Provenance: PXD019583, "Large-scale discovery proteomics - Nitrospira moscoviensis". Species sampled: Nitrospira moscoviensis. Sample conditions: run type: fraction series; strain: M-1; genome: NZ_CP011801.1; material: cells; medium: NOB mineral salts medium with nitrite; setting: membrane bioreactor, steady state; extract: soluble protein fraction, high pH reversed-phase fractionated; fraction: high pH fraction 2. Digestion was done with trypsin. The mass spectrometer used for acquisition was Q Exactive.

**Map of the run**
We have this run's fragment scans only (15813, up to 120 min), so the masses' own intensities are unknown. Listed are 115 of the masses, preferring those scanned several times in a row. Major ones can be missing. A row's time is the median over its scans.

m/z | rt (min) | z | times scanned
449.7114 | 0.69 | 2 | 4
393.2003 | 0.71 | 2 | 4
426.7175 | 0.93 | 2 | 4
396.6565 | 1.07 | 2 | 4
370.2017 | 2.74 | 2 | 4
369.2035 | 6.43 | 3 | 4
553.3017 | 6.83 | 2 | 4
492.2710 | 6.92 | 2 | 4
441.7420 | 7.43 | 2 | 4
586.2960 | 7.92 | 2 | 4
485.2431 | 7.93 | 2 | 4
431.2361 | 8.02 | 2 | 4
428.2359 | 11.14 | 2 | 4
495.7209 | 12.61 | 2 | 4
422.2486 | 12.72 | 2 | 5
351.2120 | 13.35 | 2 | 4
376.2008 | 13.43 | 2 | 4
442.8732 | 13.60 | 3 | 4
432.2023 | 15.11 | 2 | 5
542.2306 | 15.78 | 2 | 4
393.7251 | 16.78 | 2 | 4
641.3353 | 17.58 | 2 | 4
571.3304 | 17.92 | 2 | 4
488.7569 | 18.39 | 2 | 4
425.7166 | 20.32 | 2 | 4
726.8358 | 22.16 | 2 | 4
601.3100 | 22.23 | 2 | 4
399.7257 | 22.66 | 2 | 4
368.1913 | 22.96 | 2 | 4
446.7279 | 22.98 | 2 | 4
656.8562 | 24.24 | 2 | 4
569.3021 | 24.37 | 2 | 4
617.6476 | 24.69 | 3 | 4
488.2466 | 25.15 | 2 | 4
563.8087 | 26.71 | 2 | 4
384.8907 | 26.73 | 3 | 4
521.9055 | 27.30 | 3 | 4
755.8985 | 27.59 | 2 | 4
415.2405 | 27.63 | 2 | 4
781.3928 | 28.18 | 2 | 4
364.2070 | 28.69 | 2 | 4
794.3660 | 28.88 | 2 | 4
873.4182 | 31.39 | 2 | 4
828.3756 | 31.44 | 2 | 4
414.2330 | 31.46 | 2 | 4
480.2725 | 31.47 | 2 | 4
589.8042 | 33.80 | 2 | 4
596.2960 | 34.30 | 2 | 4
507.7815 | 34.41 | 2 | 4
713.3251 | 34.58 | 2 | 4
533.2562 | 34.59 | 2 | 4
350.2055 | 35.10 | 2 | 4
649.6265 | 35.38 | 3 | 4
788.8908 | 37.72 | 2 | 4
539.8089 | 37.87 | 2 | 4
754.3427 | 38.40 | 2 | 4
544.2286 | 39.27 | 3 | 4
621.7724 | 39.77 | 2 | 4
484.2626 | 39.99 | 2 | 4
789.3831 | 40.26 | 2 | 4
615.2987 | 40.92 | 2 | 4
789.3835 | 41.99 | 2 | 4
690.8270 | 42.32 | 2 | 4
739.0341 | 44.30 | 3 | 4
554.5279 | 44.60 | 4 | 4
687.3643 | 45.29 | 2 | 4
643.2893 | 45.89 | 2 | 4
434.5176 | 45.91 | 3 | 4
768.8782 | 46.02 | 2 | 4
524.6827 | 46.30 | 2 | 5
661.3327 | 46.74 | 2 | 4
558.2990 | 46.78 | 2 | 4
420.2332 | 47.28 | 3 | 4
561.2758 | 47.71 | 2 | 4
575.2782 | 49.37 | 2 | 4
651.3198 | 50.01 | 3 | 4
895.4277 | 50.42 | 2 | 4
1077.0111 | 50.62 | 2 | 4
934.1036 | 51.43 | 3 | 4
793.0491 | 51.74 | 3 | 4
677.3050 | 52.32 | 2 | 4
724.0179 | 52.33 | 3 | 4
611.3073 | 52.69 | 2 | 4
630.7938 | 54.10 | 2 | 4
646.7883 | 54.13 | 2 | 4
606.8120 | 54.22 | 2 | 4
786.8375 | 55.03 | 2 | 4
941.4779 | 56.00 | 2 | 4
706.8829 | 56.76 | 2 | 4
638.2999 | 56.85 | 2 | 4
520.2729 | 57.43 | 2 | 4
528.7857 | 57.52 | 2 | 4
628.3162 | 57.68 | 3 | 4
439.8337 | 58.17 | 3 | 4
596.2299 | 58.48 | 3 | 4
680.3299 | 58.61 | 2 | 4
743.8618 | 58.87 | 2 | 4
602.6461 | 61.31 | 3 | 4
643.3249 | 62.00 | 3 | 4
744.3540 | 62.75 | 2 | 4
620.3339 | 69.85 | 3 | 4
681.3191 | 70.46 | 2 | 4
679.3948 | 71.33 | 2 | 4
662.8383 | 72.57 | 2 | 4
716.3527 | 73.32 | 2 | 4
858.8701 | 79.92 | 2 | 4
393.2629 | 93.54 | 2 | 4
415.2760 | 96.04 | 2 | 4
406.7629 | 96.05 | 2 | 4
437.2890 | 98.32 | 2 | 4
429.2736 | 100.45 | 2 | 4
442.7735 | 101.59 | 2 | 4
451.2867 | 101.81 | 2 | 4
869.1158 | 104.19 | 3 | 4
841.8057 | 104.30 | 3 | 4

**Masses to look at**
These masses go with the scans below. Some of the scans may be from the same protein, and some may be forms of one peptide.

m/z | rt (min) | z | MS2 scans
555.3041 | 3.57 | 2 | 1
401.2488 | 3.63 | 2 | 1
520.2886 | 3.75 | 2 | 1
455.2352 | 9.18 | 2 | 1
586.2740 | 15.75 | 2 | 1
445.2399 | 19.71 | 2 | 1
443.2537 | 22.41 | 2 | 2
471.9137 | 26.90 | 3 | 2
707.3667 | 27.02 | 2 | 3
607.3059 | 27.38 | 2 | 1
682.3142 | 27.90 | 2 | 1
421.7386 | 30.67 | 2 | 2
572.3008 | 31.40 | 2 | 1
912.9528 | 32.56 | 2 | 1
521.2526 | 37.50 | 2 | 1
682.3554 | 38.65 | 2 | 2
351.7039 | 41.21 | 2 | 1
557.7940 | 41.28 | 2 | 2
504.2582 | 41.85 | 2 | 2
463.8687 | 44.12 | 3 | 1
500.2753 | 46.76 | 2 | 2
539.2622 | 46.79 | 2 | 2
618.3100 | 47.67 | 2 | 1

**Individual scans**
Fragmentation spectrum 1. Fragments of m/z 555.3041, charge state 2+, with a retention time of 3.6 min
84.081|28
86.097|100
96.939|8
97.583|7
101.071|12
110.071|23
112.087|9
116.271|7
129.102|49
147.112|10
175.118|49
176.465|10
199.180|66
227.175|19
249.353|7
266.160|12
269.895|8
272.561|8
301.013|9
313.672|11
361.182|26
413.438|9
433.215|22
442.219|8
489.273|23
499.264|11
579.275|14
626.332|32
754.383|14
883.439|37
Marked peaks: 84.081 = imm K-NH3, 86.097 = imm L/I, 101.071 = imm Q, 110.071 = imm H, 112.087 = imm R-NH3, 175.118 = y1, 199.180 = a2, 227.175 = b2, 266.160 = int(HK), 313.672 = y5(2+), 361.182 = y3, 433.215 = y7-H2O(2+), 442.219 = y7(2+), 489.273 = y4, 626.332 = y5, 754.383 = y6, 883.439 = y7
Matches:
1. LIEQHKADR | almost certain, 99%

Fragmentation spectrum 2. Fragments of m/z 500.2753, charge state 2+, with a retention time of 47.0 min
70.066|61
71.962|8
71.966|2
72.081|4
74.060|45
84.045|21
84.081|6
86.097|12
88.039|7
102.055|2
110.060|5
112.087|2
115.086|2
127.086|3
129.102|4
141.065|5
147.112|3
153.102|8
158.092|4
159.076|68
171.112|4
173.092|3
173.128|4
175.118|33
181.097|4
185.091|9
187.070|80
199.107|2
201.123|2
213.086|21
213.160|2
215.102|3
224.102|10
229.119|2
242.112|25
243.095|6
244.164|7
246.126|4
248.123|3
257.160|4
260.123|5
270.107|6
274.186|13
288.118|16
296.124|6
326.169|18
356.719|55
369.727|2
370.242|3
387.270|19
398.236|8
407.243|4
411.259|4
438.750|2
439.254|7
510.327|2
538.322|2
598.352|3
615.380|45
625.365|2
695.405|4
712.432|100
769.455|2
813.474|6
Marked peaks: 70.066 = imm P, 72.081 = imm V, 74.060 = imm T, 86.097 = imm L/I, 88.039 = a1, 112.087 = imm R-NH3, 158.092 = y1-NH3, 159.076 = a2, 171.112 = int(TP-CO), 173.092 = int(AT), 175.118 = y1, 181.097 = int(TP-H2O), 185.091 = int(PD-CO), 187.070 = b2, 199.107 = int(TP), 201.123 = int(DL-CO), 213.086 = int(PD), 213.160 = int(LV), 229.119 = int(DL), 257.160 = y2-NH3, 260.123 = a3, 270.107 = b3-H2O, 274.186 = y2, 288.118 = b3, 326.169 = int(PDL), 356.719 = y6(2+), 370.242 = y3-NH3, 387.270 = y3, 398.236 = y7-H2O(2+), 407.243 = y7(2+), 439.254 = int(PDLL), 538.322 = int(PDLLV), 598.352 = y5-NH3, 615.380 = y5, 695.405 = y6-NH3, 712.432 = y6, 813.474 = y7
Matches:
1. DATPDLLVR | almost certain, 99%

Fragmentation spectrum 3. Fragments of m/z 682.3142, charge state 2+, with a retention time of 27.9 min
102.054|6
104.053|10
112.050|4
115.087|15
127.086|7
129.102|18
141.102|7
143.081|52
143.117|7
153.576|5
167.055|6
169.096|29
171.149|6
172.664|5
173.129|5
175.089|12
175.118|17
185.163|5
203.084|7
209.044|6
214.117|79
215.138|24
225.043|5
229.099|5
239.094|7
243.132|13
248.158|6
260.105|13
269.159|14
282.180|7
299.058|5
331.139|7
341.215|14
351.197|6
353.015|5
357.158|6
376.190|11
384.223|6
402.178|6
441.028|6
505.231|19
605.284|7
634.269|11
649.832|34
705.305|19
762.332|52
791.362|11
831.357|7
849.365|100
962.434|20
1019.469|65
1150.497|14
Marked peaks: 102.054 = imm E, 104.053 = imm M, 115.087 = a2, 143.081 = b2, 175.089 = int(AM-CO), 175.118 = y1, 203.084 = int(AM), 214.117 = b3, 260.105 = int(AMG), 331.139 = int(AAMG), 376.190 = y3, 402.178 = b5, 505.231 = y4, 634.269 = y5, 705.305 = y6, 762.332 = y7, 831.357 = y8-H2O, 849.365 = y8, 1019.469 = y10, 1150.497 = y11
Matches:
1. AAAMGLSGAEENSR | almost certain, 99%

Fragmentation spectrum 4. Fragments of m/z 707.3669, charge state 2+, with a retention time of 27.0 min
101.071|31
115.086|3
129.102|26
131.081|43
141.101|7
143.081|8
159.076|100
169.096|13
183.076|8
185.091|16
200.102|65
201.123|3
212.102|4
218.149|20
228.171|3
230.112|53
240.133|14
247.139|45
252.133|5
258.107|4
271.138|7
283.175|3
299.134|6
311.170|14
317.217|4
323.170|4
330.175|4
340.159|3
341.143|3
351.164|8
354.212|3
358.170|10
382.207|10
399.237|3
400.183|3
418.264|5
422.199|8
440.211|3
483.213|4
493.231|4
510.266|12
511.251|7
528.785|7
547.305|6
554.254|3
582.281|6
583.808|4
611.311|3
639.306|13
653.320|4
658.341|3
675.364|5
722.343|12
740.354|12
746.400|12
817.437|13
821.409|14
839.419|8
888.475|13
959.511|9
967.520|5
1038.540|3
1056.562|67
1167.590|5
Marked peaks: 101.071 = imm Q, 115.086 = int(AA-CO), 131.081 = a2, 141.101 = int(PA-CO), 143.081 = int(AA), 159.076 = b2, 169.096 = int(PA), 200.102 = int(AQ), 201.123 = y2-NH3, 212.102 = b3-H2O, 218.149 = y2, 228.171 = int(VK), 230.112 = b3, 240.133 = int(PAA), 258.107 = int(QE), 271.138 = int(AAQ), 311.170 = int(PAAA), 317.217 = y3, 330.175 = a4, 340.159 = b4-H2O, 341.143 = b4-NH3, 358.170 = b4, 382.207 = int(PAAAA), 400.183 = int(AAQE), 418.264 = y4, 510.266 = int(PAAAAQ), 528.785 = y11(2+), 547.305 = y5, 583.808 = y12-H2O(2+), 658.341 = y6-NH3, 675.364 = y6, 722.343 = b9-NH3, 746.400 = y7, 817.437 = y8, 888.475 = y9, 959.511 = y10, 1056.562 = y11, 1167.590 = y12-NH3
Matches:
1. SAAQPAAAAQETVKA | almost certain, 99%

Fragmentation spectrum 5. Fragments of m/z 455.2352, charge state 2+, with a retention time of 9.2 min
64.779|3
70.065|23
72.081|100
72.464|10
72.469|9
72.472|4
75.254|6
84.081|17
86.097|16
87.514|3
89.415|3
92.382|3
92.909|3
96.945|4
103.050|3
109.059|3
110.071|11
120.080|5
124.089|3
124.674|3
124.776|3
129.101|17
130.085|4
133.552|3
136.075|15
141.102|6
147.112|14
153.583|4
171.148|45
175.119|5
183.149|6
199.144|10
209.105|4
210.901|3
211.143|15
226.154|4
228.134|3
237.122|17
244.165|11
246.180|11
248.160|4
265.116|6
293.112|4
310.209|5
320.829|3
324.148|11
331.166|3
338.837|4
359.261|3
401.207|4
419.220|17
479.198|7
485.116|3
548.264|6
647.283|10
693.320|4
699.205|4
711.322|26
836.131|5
Marked peaks: 72.081 = imm V, 84.081 = imm K-NH3, 129.101 = y1-H2O, 130.085 = y1-NH3, 136.075 = imm Y, 147.112 = y1, 171.148 = a2, 199.144 = b2, 248.160 = y2, 265.116 = int(YE-CO), 293.112 = int(YE), 401.207 = y5-H2O, 419.220 = y5, 548.264 = b5, 693.320 = y7-H2O, 711.322 = y7
Matches:
1. VVYEGGGTK | almost certain, 99%

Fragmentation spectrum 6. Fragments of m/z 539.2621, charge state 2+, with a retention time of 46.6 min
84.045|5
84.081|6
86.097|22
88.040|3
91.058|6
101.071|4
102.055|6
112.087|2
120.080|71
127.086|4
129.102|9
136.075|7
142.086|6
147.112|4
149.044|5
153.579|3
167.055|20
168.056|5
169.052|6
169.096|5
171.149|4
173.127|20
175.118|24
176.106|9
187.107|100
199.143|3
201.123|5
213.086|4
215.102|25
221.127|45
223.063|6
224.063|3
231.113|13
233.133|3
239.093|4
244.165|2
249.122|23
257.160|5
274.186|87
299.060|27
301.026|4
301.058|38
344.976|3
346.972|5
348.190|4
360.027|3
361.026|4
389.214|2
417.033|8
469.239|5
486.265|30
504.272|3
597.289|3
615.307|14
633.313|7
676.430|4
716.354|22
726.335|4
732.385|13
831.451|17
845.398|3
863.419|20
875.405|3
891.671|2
Marked peaks: 84.045 = imm E-H2O, 88.040 = a1, 102.055 = imm E, 112.087 = imm R-NH3, 120.080 = imm F, 175.118 = y1, 187.107 = a2, 213.086 = int(PD), 215.102 = b2, 221.127 = int(FT-CO), 231.113 = int(FT-H2O), 249.122 = int(FT), 257.160 = y2-NH3, 274.186 = y2, 348.190 = int(VFT), 389.214 = y3, 469.239 = y4-NH3, 486.265 = y4, 615.307 = y5, 716.354 = y6, 863.419 = y7
Matches:
1. DVFTEPDVR | almost certain, 99%

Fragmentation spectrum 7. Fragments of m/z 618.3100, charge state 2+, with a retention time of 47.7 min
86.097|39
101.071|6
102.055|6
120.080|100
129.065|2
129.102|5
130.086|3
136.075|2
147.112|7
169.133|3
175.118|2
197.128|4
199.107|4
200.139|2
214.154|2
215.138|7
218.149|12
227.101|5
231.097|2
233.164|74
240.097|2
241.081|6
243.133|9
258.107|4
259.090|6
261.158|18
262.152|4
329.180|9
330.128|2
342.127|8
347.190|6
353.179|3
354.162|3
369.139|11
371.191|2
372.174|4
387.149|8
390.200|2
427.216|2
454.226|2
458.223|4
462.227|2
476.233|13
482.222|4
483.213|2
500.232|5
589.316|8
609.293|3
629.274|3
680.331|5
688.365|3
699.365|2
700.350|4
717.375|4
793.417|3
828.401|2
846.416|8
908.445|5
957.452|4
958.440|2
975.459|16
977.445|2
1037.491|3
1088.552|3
Marked peaks: 86.097 = imm L/I, 101.071 = imm Q, 102.055 = imm E, 120.080 = imm F, 129.102 = y1-H2O, 130.086 = y1-NH3, 147.112 = y1, 200.139 = y2-H2O, 215.138 = int(LE-CO), 218.149 = y2, 231.097 = int(EE-CO), 233.164 = a2, 240.097 = int(EQ-H2O), 241.081 = int(EE-H2O), 243.133 = int(LE), 258.107 = int(EQ), 259.090 = int(EE), 261.158 = b2, 329.180 = y3-H2O, 330.128 = int(EEA), 347.190 = y3, 353.179 = int(EQI-H2O), 354.162 = int(LEE-H2O), 369.139 = int(EEQ-H2O), 371.191 = int(EQI), 372.174 = int(LEE), 387.149 = int(EEQ), 390.200 = b3, 458.223 = y4-H2O, 476.233 = y4, 500.232 = int(LEEQ), 589.316 = y5, 699.365 = y6-H2O, 700.350 = y6-NH3, 717.375 = y6, 828.401 = y7-H2O, 846.416 = y7, 957.452 = y8-H2O, 958.440 = y8-NH3, 975.459 = y8, 1088.552 = y9
Matches:
1. FLEEQIEEAK | almost certain, 99%
Further peaks fit a co-eluting peptide: VPEDIAFAESR, charge 2, m/z 617.31; its peaks: 175.118 = y1, 197.128 = b2, 262.152 = y2, 462.227 = y4, 609.293 = y5, 680.331 = y6, 793.417 = y7, 908.445 = y8, 1037.491 = y9

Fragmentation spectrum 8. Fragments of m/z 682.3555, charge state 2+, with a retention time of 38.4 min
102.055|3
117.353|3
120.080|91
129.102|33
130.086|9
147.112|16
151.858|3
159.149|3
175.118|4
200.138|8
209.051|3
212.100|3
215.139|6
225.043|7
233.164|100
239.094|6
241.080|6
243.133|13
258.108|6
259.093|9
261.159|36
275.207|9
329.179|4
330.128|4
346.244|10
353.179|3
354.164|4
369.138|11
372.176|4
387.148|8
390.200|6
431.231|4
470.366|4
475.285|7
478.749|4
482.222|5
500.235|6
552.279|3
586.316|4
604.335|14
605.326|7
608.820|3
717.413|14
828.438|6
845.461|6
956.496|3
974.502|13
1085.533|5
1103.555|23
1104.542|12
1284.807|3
Compared with scan 7, this peptide measures about 128.09 Da heavier. Recurring here: that scan's b2, b3 and y1. Shifted by that mass: that scan's y2 to 346.244 (y3 here), y3 to 475.285 (y4 here), y4 to 604.335 (y5 here), y5 to 717.413 (y6 here), y6 to 845.461 (y7 here).
Marked peaks: 102.055 = imm E, 120.080 = imm F, 129.102 = y1-H2O, 130.086 = y1-NH3, 147.112 = y1, 200.138 = int(AK), 215.139 = int(LE-CO), 233.164 = a2, 241.080 = int(EE-H2O), 243.133 = int(LE), 258.108 = int(EQ), 259.093 = int(EE), 261.159 = b2, 275.207 = y2, 329.179 = int(EAK), 330.128 = int(EEA), 346.244 = y3, 354.164 = int(LEE-H2O), 369.138 = int(EEQ-H2O), 372.176 = int(LEE), 387.148 = int(EEQ), 390.200 = b3, 475.285 = y4, 478.749 = y8-H2O(2+), 500.235 = int(LEEQ), 552.279 = y9(2+), 586.316 = y5-H2O, 604.335 = y5, 608.820 = y10(2+), 717.413 = y6, 828.438 = y7-NH3, 845.461 = y7, 956.496 = y8-H2O, 974.502 = y8, 1085.533 = y9-H2O, 1103.555 = y9
Matches:
1. FLEEQIEEAKK | almost certain, 99%

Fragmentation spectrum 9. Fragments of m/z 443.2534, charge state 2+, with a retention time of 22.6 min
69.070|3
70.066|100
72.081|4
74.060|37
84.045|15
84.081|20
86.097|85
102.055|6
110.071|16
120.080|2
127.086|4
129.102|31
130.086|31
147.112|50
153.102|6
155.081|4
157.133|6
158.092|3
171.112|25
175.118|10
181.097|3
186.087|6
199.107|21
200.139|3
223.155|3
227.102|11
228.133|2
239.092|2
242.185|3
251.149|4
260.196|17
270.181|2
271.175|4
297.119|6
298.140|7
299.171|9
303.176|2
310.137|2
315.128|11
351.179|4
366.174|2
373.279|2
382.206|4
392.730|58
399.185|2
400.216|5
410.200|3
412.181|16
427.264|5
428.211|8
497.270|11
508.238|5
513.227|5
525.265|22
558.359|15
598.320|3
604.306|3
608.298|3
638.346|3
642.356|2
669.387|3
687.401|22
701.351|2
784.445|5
Marked peaks: 70.066 = imm P, 74.060 = a1, 84.045 = imm E-H2O, 84.081 = imm K-NH3, 86.097 = imm L/I, 102.055 = imm E, 129.102 = y1-H2O, 130.086 = y1-NH3, 147.112 = y1, 158.092 = int(AN-CO), 171.112 = a2, 181.097 = b2-H2O, 186.087 = int(AN), 199.107 = b2, 200.139 = int(NI-CO), 227.102 = int(PE), 228.133 = int(NI), 242.185 = y2-H2O, 260.196 = y2, 297.119 = int(EAN-H2O), 298.140 = int(PEA), 299.171 = int(ANI), 310.137 = b3-H2O, 315.128 = int(EAN), 373.279 = y3, 392.730 = y7(2+), 399.185 = b4, 412.181 = int(PEAN), 428.211 = int(EANI), 513.227 = b5, 525.265 = int(PEANI), 558.359 = y5, 608.298 = b6-H2O, 638.346 = int(PEANII), 669.387 = y6-H2O, 687.401 = y6, 784.445 = y7
Matches:
1. TPEANIIK | almost certain, 99%

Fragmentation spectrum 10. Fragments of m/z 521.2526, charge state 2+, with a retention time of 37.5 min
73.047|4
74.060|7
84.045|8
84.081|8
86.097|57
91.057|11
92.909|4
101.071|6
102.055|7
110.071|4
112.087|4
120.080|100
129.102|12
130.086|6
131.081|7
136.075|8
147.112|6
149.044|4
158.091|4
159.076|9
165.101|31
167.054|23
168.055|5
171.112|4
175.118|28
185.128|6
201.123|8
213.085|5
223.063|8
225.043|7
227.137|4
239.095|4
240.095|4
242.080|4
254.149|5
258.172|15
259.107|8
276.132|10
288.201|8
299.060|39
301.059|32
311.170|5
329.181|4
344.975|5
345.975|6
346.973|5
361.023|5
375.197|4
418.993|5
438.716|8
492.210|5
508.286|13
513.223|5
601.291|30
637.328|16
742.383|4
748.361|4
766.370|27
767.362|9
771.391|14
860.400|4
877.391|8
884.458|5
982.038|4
Marked peaks: 84.045 = imm E-H2O, 86.097 = imm L/I, 101.071 = imm Q, 102.055 = imm E, 112.087 = imm R-NH3, 120.080 = imm F, 136.075 = imm Y, 158.091 = y1-NH3, 175.118 = y1, 259.107 = b2-NH3, 276.132 = b2, 288.201 = y2, 438.716 = y7-H2O(2+), 508.286 = y4, 637.328 = y5, 748.361 = y6-H2O, 766.370 = y6
Matches:
1. FQEEGYLR | almost certain, 99%

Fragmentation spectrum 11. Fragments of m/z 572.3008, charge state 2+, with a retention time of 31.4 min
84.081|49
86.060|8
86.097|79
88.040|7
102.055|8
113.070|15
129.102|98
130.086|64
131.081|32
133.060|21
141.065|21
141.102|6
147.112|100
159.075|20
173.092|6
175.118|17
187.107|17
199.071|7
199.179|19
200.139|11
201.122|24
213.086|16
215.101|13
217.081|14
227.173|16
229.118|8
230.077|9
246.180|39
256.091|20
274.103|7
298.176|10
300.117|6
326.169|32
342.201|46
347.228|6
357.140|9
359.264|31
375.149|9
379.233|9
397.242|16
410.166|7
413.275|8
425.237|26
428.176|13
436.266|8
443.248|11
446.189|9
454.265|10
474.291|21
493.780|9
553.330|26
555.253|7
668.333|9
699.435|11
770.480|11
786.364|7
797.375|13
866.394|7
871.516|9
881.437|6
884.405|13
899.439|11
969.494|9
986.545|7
Marked peaks: 84.081 = imm K-NH3, 86.097 = imm L/I, 102.055 = imm E, 129.102 = y1-H2O, 130.086 = y1-NH3, 147.112 = y1, 347.228 = y3, 443.248 = int(IESI), 555.253 = b5, 668.333 = b6, 797.375 = b7, 866.394 = b8-H2O, 884.405 = b8
Matches:
1. [-17.0265]-QRESAIESIK | almost certain, 99%

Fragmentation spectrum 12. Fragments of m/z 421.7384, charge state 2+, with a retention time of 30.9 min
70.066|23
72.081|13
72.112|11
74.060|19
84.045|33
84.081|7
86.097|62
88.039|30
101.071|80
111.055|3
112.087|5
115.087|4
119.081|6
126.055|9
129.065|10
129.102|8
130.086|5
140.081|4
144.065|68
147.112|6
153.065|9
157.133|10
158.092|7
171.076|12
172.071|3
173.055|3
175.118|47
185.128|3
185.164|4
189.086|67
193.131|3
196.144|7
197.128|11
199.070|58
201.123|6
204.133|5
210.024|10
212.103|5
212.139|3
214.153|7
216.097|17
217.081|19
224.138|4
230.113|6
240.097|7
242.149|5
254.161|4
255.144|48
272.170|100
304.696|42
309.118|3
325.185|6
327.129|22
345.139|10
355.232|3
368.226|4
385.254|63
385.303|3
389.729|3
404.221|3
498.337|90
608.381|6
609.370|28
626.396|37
Marked peaks: 70.066 = imm P, 74.060 = imm T, 84.045 = imm Q-NH3, 86.097 = imm L/I, 88.039 = a1, 101.071 = imm Q, 112.087 = imm R-NH3, 158.092 = y1-NH3, 175.118 = y1, 189.086 = a2, 199.070 = b2-H2O, 212.103 = int(TQ-H2O), 214.153 = int(QL-CO), 217.081 = b2, 230.113 = int(TQ), 242.149 = int(QL), 254.161 = y2-H2O, 255.144 = y2-NH3, 272.170 = y2, 327.129 = b3-H2O, 345.139 = b3, 355.232 = int(QLL), 368.226 = y3-NH3, 385.254 = y3, 498.337 = y4, 609.370 = y5-NH3, 626.396 = y5
Matches:
1. DTQLLPR | almost certain, 99%

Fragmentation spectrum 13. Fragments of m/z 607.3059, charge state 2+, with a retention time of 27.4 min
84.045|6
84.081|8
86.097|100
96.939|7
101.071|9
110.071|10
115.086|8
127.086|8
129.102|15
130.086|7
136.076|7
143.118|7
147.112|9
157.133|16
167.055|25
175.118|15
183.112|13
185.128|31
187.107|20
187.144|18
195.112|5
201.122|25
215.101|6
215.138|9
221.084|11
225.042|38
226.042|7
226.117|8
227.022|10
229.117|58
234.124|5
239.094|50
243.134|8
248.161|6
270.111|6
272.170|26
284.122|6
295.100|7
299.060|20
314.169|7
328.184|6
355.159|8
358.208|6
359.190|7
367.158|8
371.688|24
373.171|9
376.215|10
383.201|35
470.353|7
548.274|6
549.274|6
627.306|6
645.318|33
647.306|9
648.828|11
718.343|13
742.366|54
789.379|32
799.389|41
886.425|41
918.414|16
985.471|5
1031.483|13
Marked peaks: 84.045 = imm Q-NH3, 84.081 = imm K-NH3, 86.097 = imm L/I, 101.071 = imm Q, 129.102 = y1-H2O, 130.086 = y1-NH3, 147.112 = y1, 187.107 = int(VS), 195.112 = int(PP), 201.122 = a2, 215.101 = int(DV), 229.117 = b2, 248.161 = y2, 328.184 = b3, 358.208 = y3-H2O, 359.190 = y3-NH3, 367.158 = int(PPGD), 371.688 = y7(2+), 376.215 = y3, 548.274 = y5, 627.306 = y6-H2O, 645.318 = y6, 742.366 = y7, 799.389 = y8, 886.425 = y9
Matches:
1. LDVSGPPGDQTK | almost certain, 99%

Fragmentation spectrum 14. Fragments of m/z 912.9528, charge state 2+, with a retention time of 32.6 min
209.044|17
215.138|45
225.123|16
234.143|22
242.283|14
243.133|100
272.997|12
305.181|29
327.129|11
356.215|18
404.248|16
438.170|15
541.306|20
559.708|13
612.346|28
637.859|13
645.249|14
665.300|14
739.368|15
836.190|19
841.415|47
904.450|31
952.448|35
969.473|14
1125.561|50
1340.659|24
Marked peaks: 215.138 = a2, 225.123 = b2-H2O, 234.143 = y2, 243.133 = b2, 305.181 = y3, 356.215 = b3, 404.248 = y4, 541.306 = y5, 612.346 = y6, 739.368 = b7-H2O, 841.415 = y9, 904.450 = parent-NH3(2+), 952.448 = y10-NH3, 969.473 = y10, 1125.561 = y12, 1340.659 = y14
Matches:
1. ELLESQGVQGGDAHVASK | almost certain, 99%

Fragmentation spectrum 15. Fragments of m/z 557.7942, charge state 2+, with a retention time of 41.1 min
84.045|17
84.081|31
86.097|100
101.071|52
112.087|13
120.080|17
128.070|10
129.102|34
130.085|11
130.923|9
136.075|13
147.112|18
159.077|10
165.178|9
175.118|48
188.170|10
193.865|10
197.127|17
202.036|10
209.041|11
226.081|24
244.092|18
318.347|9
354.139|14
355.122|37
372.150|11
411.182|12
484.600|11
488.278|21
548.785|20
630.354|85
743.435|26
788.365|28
Marked peaks: 84.045 = imm E-H2O, 86.097 = imm L/I, 101.071 = a1, 112.087 = imm R-NH3, 175.118 = y1, 226.081 = b2-H2O, 244.092 = b2, 354.139 = b3-H2O, 355.122 = b3-NH3, 372.150 = b3, 488.278 = y4, 548.785 = parent-H2O(2+), 630.354 = y6, 743.435 = y7
Matches:
1. QDQIAAALER | almost certain, 99%

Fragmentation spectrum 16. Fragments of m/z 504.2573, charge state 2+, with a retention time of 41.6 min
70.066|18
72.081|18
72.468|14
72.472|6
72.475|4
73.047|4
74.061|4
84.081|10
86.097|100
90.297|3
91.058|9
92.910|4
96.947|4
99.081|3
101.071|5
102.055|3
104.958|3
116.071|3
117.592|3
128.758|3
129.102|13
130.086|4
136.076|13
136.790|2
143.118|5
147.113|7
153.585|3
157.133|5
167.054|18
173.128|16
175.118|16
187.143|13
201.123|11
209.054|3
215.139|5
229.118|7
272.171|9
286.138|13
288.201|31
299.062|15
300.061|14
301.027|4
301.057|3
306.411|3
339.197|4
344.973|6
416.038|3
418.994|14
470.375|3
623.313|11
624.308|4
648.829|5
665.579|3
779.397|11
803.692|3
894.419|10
Marked peaks: 72.081 = imm V, 86.097 = imm L/I, 136.076 = imm Y, 175.118 = y1, 201.123 = a2, 229.118 = b2, 286.138 = b3, 288.201 = y2, 623.313 = y5, 779.397 = y7, 894.419 = y8
Matches:
1. IDGVYGDLR | highly likely, 95%

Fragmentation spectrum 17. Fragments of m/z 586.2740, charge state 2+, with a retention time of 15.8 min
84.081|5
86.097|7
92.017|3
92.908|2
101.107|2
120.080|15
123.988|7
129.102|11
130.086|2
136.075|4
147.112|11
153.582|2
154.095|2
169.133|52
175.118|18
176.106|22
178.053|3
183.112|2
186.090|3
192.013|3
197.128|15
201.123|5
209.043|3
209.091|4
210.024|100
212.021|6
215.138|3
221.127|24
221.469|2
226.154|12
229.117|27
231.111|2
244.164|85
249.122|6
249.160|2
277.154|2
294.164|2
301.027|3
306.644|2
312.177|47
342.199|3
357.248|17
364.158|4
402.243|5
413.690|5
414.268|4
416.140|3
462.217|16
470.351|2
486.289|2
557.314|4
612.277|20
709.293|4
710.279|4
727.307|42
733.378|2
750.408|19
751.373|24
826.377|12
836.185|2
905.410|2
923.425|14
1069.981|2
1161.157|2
Marked peaks: 120.080 = imm F, 175.118 = y1, 221.127 = a2, 231.111 = b2-H2O, 249.122 = b2, 294.164 = y2-H2O, 306.644 = y5(2+), 312.177 = y2, 364.158 = y6(2+), 413.690 = y7(2+), 416.140 = int(N[+0.9840]GQD), 462.217 = y8(2+), 612.277 = y5, 709.293 = y6-H2O, 710.279 = y6-NH3, 727.307 = y6, 826.377 = y7, 905.410 = y8-H2O, 923.425 = y8
Matches:
1. FTPVN[+0.9840]GQDHR | almost certain, 99%

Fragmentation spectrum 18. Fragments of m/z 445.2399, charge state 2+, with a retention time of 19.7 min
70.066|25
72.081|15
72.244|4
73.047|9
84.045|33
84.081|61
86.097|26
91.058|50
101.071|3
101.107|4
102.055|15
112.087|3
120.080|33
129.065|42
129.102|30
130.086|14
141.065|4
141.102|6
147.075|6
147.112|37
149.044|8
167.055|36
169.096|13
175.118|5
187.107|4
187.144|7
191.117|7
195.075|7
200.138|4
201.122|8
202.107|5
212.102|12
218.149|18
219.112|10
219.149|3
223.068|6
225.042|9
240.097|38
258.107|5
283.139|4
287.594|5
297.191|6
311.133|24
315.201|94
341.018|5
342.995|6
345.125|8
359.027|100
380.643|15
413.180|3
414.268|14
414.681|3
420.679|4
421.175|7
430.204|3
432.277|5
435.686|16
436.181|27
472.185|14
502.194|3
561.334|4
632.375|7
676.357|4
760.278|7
Marked peaks: 70.066 = imm P, 72.081 = imm V, 84.045 = imm E-H2O, 84.081 = imm K-NH3, 101.071 = imm Q, 101.107 = imm K, 102.055 = a1, 120.080 = imm F, 129.102 = y1-H2O, 130.086 = y1-NH3, 147.112 = y1, 200.138 = y2-H2O, 201.122 = y2-NH3, 218.149 = y2, 240.097 = b2-H2O, 258.107 = b2, 297.191 = y3-H2O, 311.133 = b3-H2O, 315.201 = y3, 414.268 = y4, 561.334 = y5, 632.375 = y6
Matches:
1. EQAFVPAK | almost certain, 99%

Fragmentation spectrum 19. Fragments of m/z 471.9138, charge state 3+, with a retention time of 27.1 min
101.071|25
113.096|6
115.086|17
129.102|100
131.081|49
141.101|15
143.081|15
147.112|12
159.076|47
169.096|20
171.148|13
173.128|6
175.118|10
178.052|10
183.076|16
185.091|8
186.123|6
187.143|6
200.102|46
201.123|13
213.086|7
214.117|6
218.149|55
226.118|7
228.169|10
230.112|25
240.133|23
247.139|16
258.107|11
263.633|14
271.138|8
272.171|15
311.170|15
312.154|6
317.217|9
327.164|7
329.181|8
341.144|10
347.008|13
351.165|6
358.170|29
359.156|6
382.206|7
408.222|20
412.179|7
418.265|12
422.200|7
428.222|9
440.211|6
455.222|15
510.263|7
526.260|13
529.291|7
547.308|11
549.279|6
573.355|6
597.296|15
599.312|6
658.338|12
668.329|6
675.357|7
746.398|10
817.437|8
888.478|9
Same neutral mass as scan 4, in a different charge state and at about the same time. Recurring here: that scan's y2, y3, y4, y5, y6, y7, y8 and y9.
Marked peaks: 101.071 = imm Q, 131.081 = a2, 159.076 = b2, 201.123 = y2-NH3, 214.117 = int(AAA), 218.149 = y2, 230.112 = b3, 240.133 = int(PAA), 271.138 = int(AAQ), 311.170 = int(PAAA), 317.217 = y3, 329.181 = y6-H2O(2+), 341.144 = b4-NH3, 358.170 = b4, 359.156 = int(QET), 382.206 = int(PAAAA), 418.265 = y4, 455.222 = b5, 510.263 = int(PAAAAQ), 526.260 = b6, 529.291 = y5-H2O, 547.308 = y5, 597.296 = b7, 658.338 = y6-NH3, 668.329 = b8, 675.357 = y6, 746.398 = y7, 817.437 = y8, 888.478 = y9
Matches:
1. SAAQPAAAAQETVKA | almost certain, 99%

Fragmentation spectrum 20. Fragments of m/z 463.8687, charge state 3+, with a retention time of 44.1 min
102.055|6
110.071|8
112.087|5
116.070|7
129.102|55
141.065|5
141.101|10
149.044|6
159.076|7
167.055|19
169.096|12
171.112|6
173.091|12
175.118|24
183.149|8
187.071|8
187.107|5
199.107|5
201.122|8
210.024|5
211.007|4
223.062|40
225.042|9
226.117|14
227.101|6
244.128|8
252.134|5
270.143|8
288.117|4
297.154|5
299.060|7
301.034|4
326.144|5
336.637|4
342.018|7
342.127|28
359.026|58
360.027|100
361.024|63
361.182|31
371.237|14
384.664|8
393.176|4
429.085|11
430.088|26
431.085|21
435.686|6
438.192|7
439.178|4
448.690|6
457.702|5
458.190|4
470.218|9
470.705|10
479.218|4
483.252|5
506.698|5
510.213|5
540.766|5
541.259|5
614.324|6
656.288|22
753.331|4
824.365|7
Marked peaks: -
Matches: no reliable match

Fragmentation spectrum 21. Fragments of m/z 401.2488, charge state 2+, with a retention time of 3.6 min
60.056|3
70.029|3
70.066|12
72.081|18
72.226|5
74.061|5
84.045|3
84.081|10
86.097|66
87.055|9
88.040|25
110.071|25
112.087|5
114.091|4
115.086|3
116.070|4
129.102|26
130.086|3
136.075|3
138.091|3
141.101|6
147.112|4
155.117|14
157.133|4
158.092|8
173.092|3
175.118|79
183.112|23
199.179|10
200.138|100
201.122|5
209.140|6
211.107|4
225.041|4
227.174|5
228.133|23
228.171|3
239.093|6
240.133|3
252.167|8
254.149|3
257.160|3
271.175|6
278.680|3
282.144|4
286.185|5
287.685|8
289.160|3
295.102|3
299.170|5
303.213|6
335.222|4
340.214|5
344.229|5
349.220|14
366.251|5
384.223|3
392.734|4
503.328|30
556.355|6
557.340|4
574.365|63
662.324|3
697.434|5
Marked peaks: 72.081 = imm V, 74.061 = imm T, 84.081 = imm K-NH3, 86.097 = imm L/I, 87.055 = a1, 112.087 = imm R-NH3, 158.092 = y1-NH3, 173.092 = int(AT), 175.118 = y1, 183.112 = int(TV-H2O), 200.138 = a2, 201.122 = int(TV), 211.107 = b2-NH3, 228.133 = b2, 228.171 = int(VK), 252.167 = y4(2+), 271.175 = a3, 278.680 = y5-H2O(2+), 282.144 = b3-NH3, 286.185 = y2-NH3, 287.685 = y5(2+), 299.170 = b3, 303.213 = y2, 335.222 = y6-H2O(2+), 344.229 = y6(2+), 392.734 = parent-NH3(2+), 503.328 = y4, 556.355 = y5-H2O, 557.340 = y5-NH3, 574.365 = y5
Matches:
1. NLATVKR | almost certain, 99%

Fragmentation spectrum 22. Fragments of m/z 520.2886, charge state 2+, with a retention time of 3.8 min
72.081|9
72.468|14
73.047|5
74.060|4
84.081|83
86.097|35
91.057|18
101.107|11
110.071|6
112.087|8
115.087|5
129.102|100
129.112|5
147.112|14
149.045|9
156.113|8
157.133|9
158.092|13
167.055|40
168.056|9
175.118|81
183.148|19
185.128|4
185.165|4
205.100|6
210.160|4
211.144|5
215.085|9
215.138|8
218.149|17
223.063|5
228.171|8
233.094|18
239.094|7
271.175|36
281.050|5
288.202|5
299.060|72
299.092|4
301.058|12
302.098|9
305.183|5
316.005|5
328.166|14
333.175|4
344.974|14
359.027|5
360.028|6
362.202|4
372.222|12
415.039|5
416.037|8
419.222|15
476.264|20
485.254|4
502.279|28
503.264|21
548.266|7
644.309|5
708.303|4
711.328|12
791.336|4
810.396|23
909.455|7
Marked peaks: 72.081 = imm V, 74.060 = imm T, 84.081 = imm K-NH3, 101.107 = a1, 129.102 = y1-H2O, 147.112 = y1, 210.160 = b2-H2O, 211.144 = b2-NH3, 228.171 = b2, 305.183 = y3, 362.202 = y4, 419.222 = y5, 548.266 = y6, 711.328 = y7, 810.396 = y8, 909.455 = y9
Matches:
1. KVVYEGGGTK isolated at M+2 | highly likely, 90%

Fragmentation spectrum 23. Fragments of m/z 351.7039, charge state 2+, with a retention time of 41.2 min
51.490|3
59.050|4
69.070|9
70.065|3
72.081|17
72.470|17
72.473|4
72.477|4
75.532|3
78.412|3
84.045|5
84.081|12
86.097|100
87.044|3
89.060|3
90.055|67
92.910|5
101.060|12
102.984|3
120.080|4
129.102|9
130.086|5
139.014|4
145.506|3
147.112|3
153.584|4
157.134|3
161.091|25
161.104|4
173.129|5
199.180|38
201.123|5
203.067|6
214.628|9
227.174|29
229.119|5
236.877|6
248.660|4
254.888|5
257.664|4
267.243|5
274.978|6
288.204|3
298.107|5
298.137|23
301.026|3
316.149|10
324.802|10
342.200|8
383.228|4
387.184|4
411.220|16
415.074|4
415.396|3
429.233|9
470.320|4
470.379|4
Marked peaks: 86.097 = imm L/I, 90.055 = y1, 161.091 = y2, 173.129 = int(SI-CO), 199.180 = a2, 201.123 = int(SI), 203.067 = int(DS), 227.174 = b2, 229.119 = int(ID), 298.137 = int(IDS-H2O), 316.149 = int(IDS), 342.200 = b3, 387.184 = int(DSIA), 411.220 = b4-H2O, 429.233 = b4
Matches:
1. IIDSIAA | more likely than not, 65%
2. LLDSLAA | less likely, 30%
Leucine and isoleucine cannot be told apart here.

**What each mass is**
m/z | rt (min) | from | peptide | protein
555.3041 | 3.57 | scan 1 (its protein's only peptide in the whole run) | LIEQHKADR | fusA (rests on one peptide)
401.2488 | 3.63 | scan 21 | NLATVKR | porC
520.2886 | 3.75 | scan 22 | KVVYEGGGTK isolated at M+2 | Peptidase C14 caspase domain-containing protein (A0A0K2GGK9)
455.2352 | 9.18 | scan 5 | VVYEGGGTK | Peptidase C14 caspase domain-containing protein (A0A0K2GGK9)
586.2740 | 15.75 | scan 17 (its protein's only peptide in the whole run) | FTPVN[+0.9840]GQDHR | Putative 2,5-diketo-D-gluconic acid reductase (A0A0K2GC65) (rests on one peptide)
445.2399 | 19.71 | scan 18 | EQAFVPAK | Uncharacterized protein (A0A0K2GKQ2)
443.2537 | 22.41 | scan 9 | TPEANIIK | idh
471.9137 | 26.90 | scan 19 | SAAQPAAAAQETVKA | rplS
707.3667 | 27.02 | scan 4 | SAAQPAAAAQETVKA | rplS
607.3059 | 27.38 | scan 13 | LDVSGPPGDQTK | Outer membrane lipoprotein-sorting protein (A0A0K2GAB4)
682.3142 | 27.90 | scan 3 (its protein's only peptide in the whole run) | AAAMGLSGAEENSR | HEAT repeat domain-containing protein (A0A0K2G6S4) (rests on one peptide)
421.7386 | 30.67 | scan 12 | DTQLLPR | Peptidase C14 caspase domain-containing protein (A0A0K2GGK9)
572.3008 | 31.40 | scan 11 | [-17.0265]-QRESAIESIK | Outer membrane lipoprotein-sorting protein (A0A0K2GAB4)
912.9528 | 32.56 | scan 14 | ELLESQGVQGGDAHVASK | Uncharacterized protein (A0A0K2GKQ2)
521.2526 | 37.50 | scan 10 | FQEEGYLR | idh
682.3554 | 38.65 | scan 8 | FLEEQIEEAKK | idh
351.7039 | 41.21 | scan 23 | IIDSIAA (I or L uncertain) | idh
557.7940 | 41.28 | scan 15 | QDQIAAALER | Putative Helicase (C-terminal) (A0A0K2GCZ6)
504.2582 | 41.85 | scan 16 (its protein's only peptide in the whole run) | IDGVYGDLR | dfrA (rests on one peptide)
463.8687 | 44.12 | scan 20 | unknown | -
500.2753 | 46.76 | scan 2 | DATPDLLVR | Peptidase C14 caspase domain-containing protein (A0A0K2GGK9)
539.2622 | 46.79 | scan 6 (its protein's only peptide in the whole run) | DVFTEPDVR | Putative 2,5-diketo-D-gluconic acid reductase (A0A0K2GC65) (rests on one peptide)
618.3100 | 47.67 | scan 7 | FLEEQIEEAK | idh

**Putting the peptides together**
- Scans 2, 5, 12 and 22: 4 peptides of Peptidase C14 caspase domain-containing protein (NITMOv2_3684, A0A0K2GGK9). These scans cover residues 95-113 and 390-396 of its 630 residues.
- Scans 6 and 17: 2 peptides of Putative 2,5-diketo-D-gluconic acid reductase (NITMOv2_2022, A0A0K2GC65). These scans cover residues 77-86 and 212-220 of its 279 residues.
- Scans 7, 8, 9, 10 and 23: 5 peptides of Isocitrate dehydrogenase [NADP] (idh, A0A0K2G8E9). These scans cover residues 76-83, 236-246, 594-601 and 737-743 of its 743 residues.
- Scans 11 and 13: 2 peptides of Outer membrane lipoprotein-sorting protein (NITMOv2_1466, A0A0K2GAB4). These scans cover residues 63-72 and 185-196 of its 294 residues.
- Scans 14 and 18: 2 peptides of Uncharacterized protein (NITMOv2_4834, A0A0K2GKQ2). These scans cover residues 432-439 and 631-648 of its 725 residues.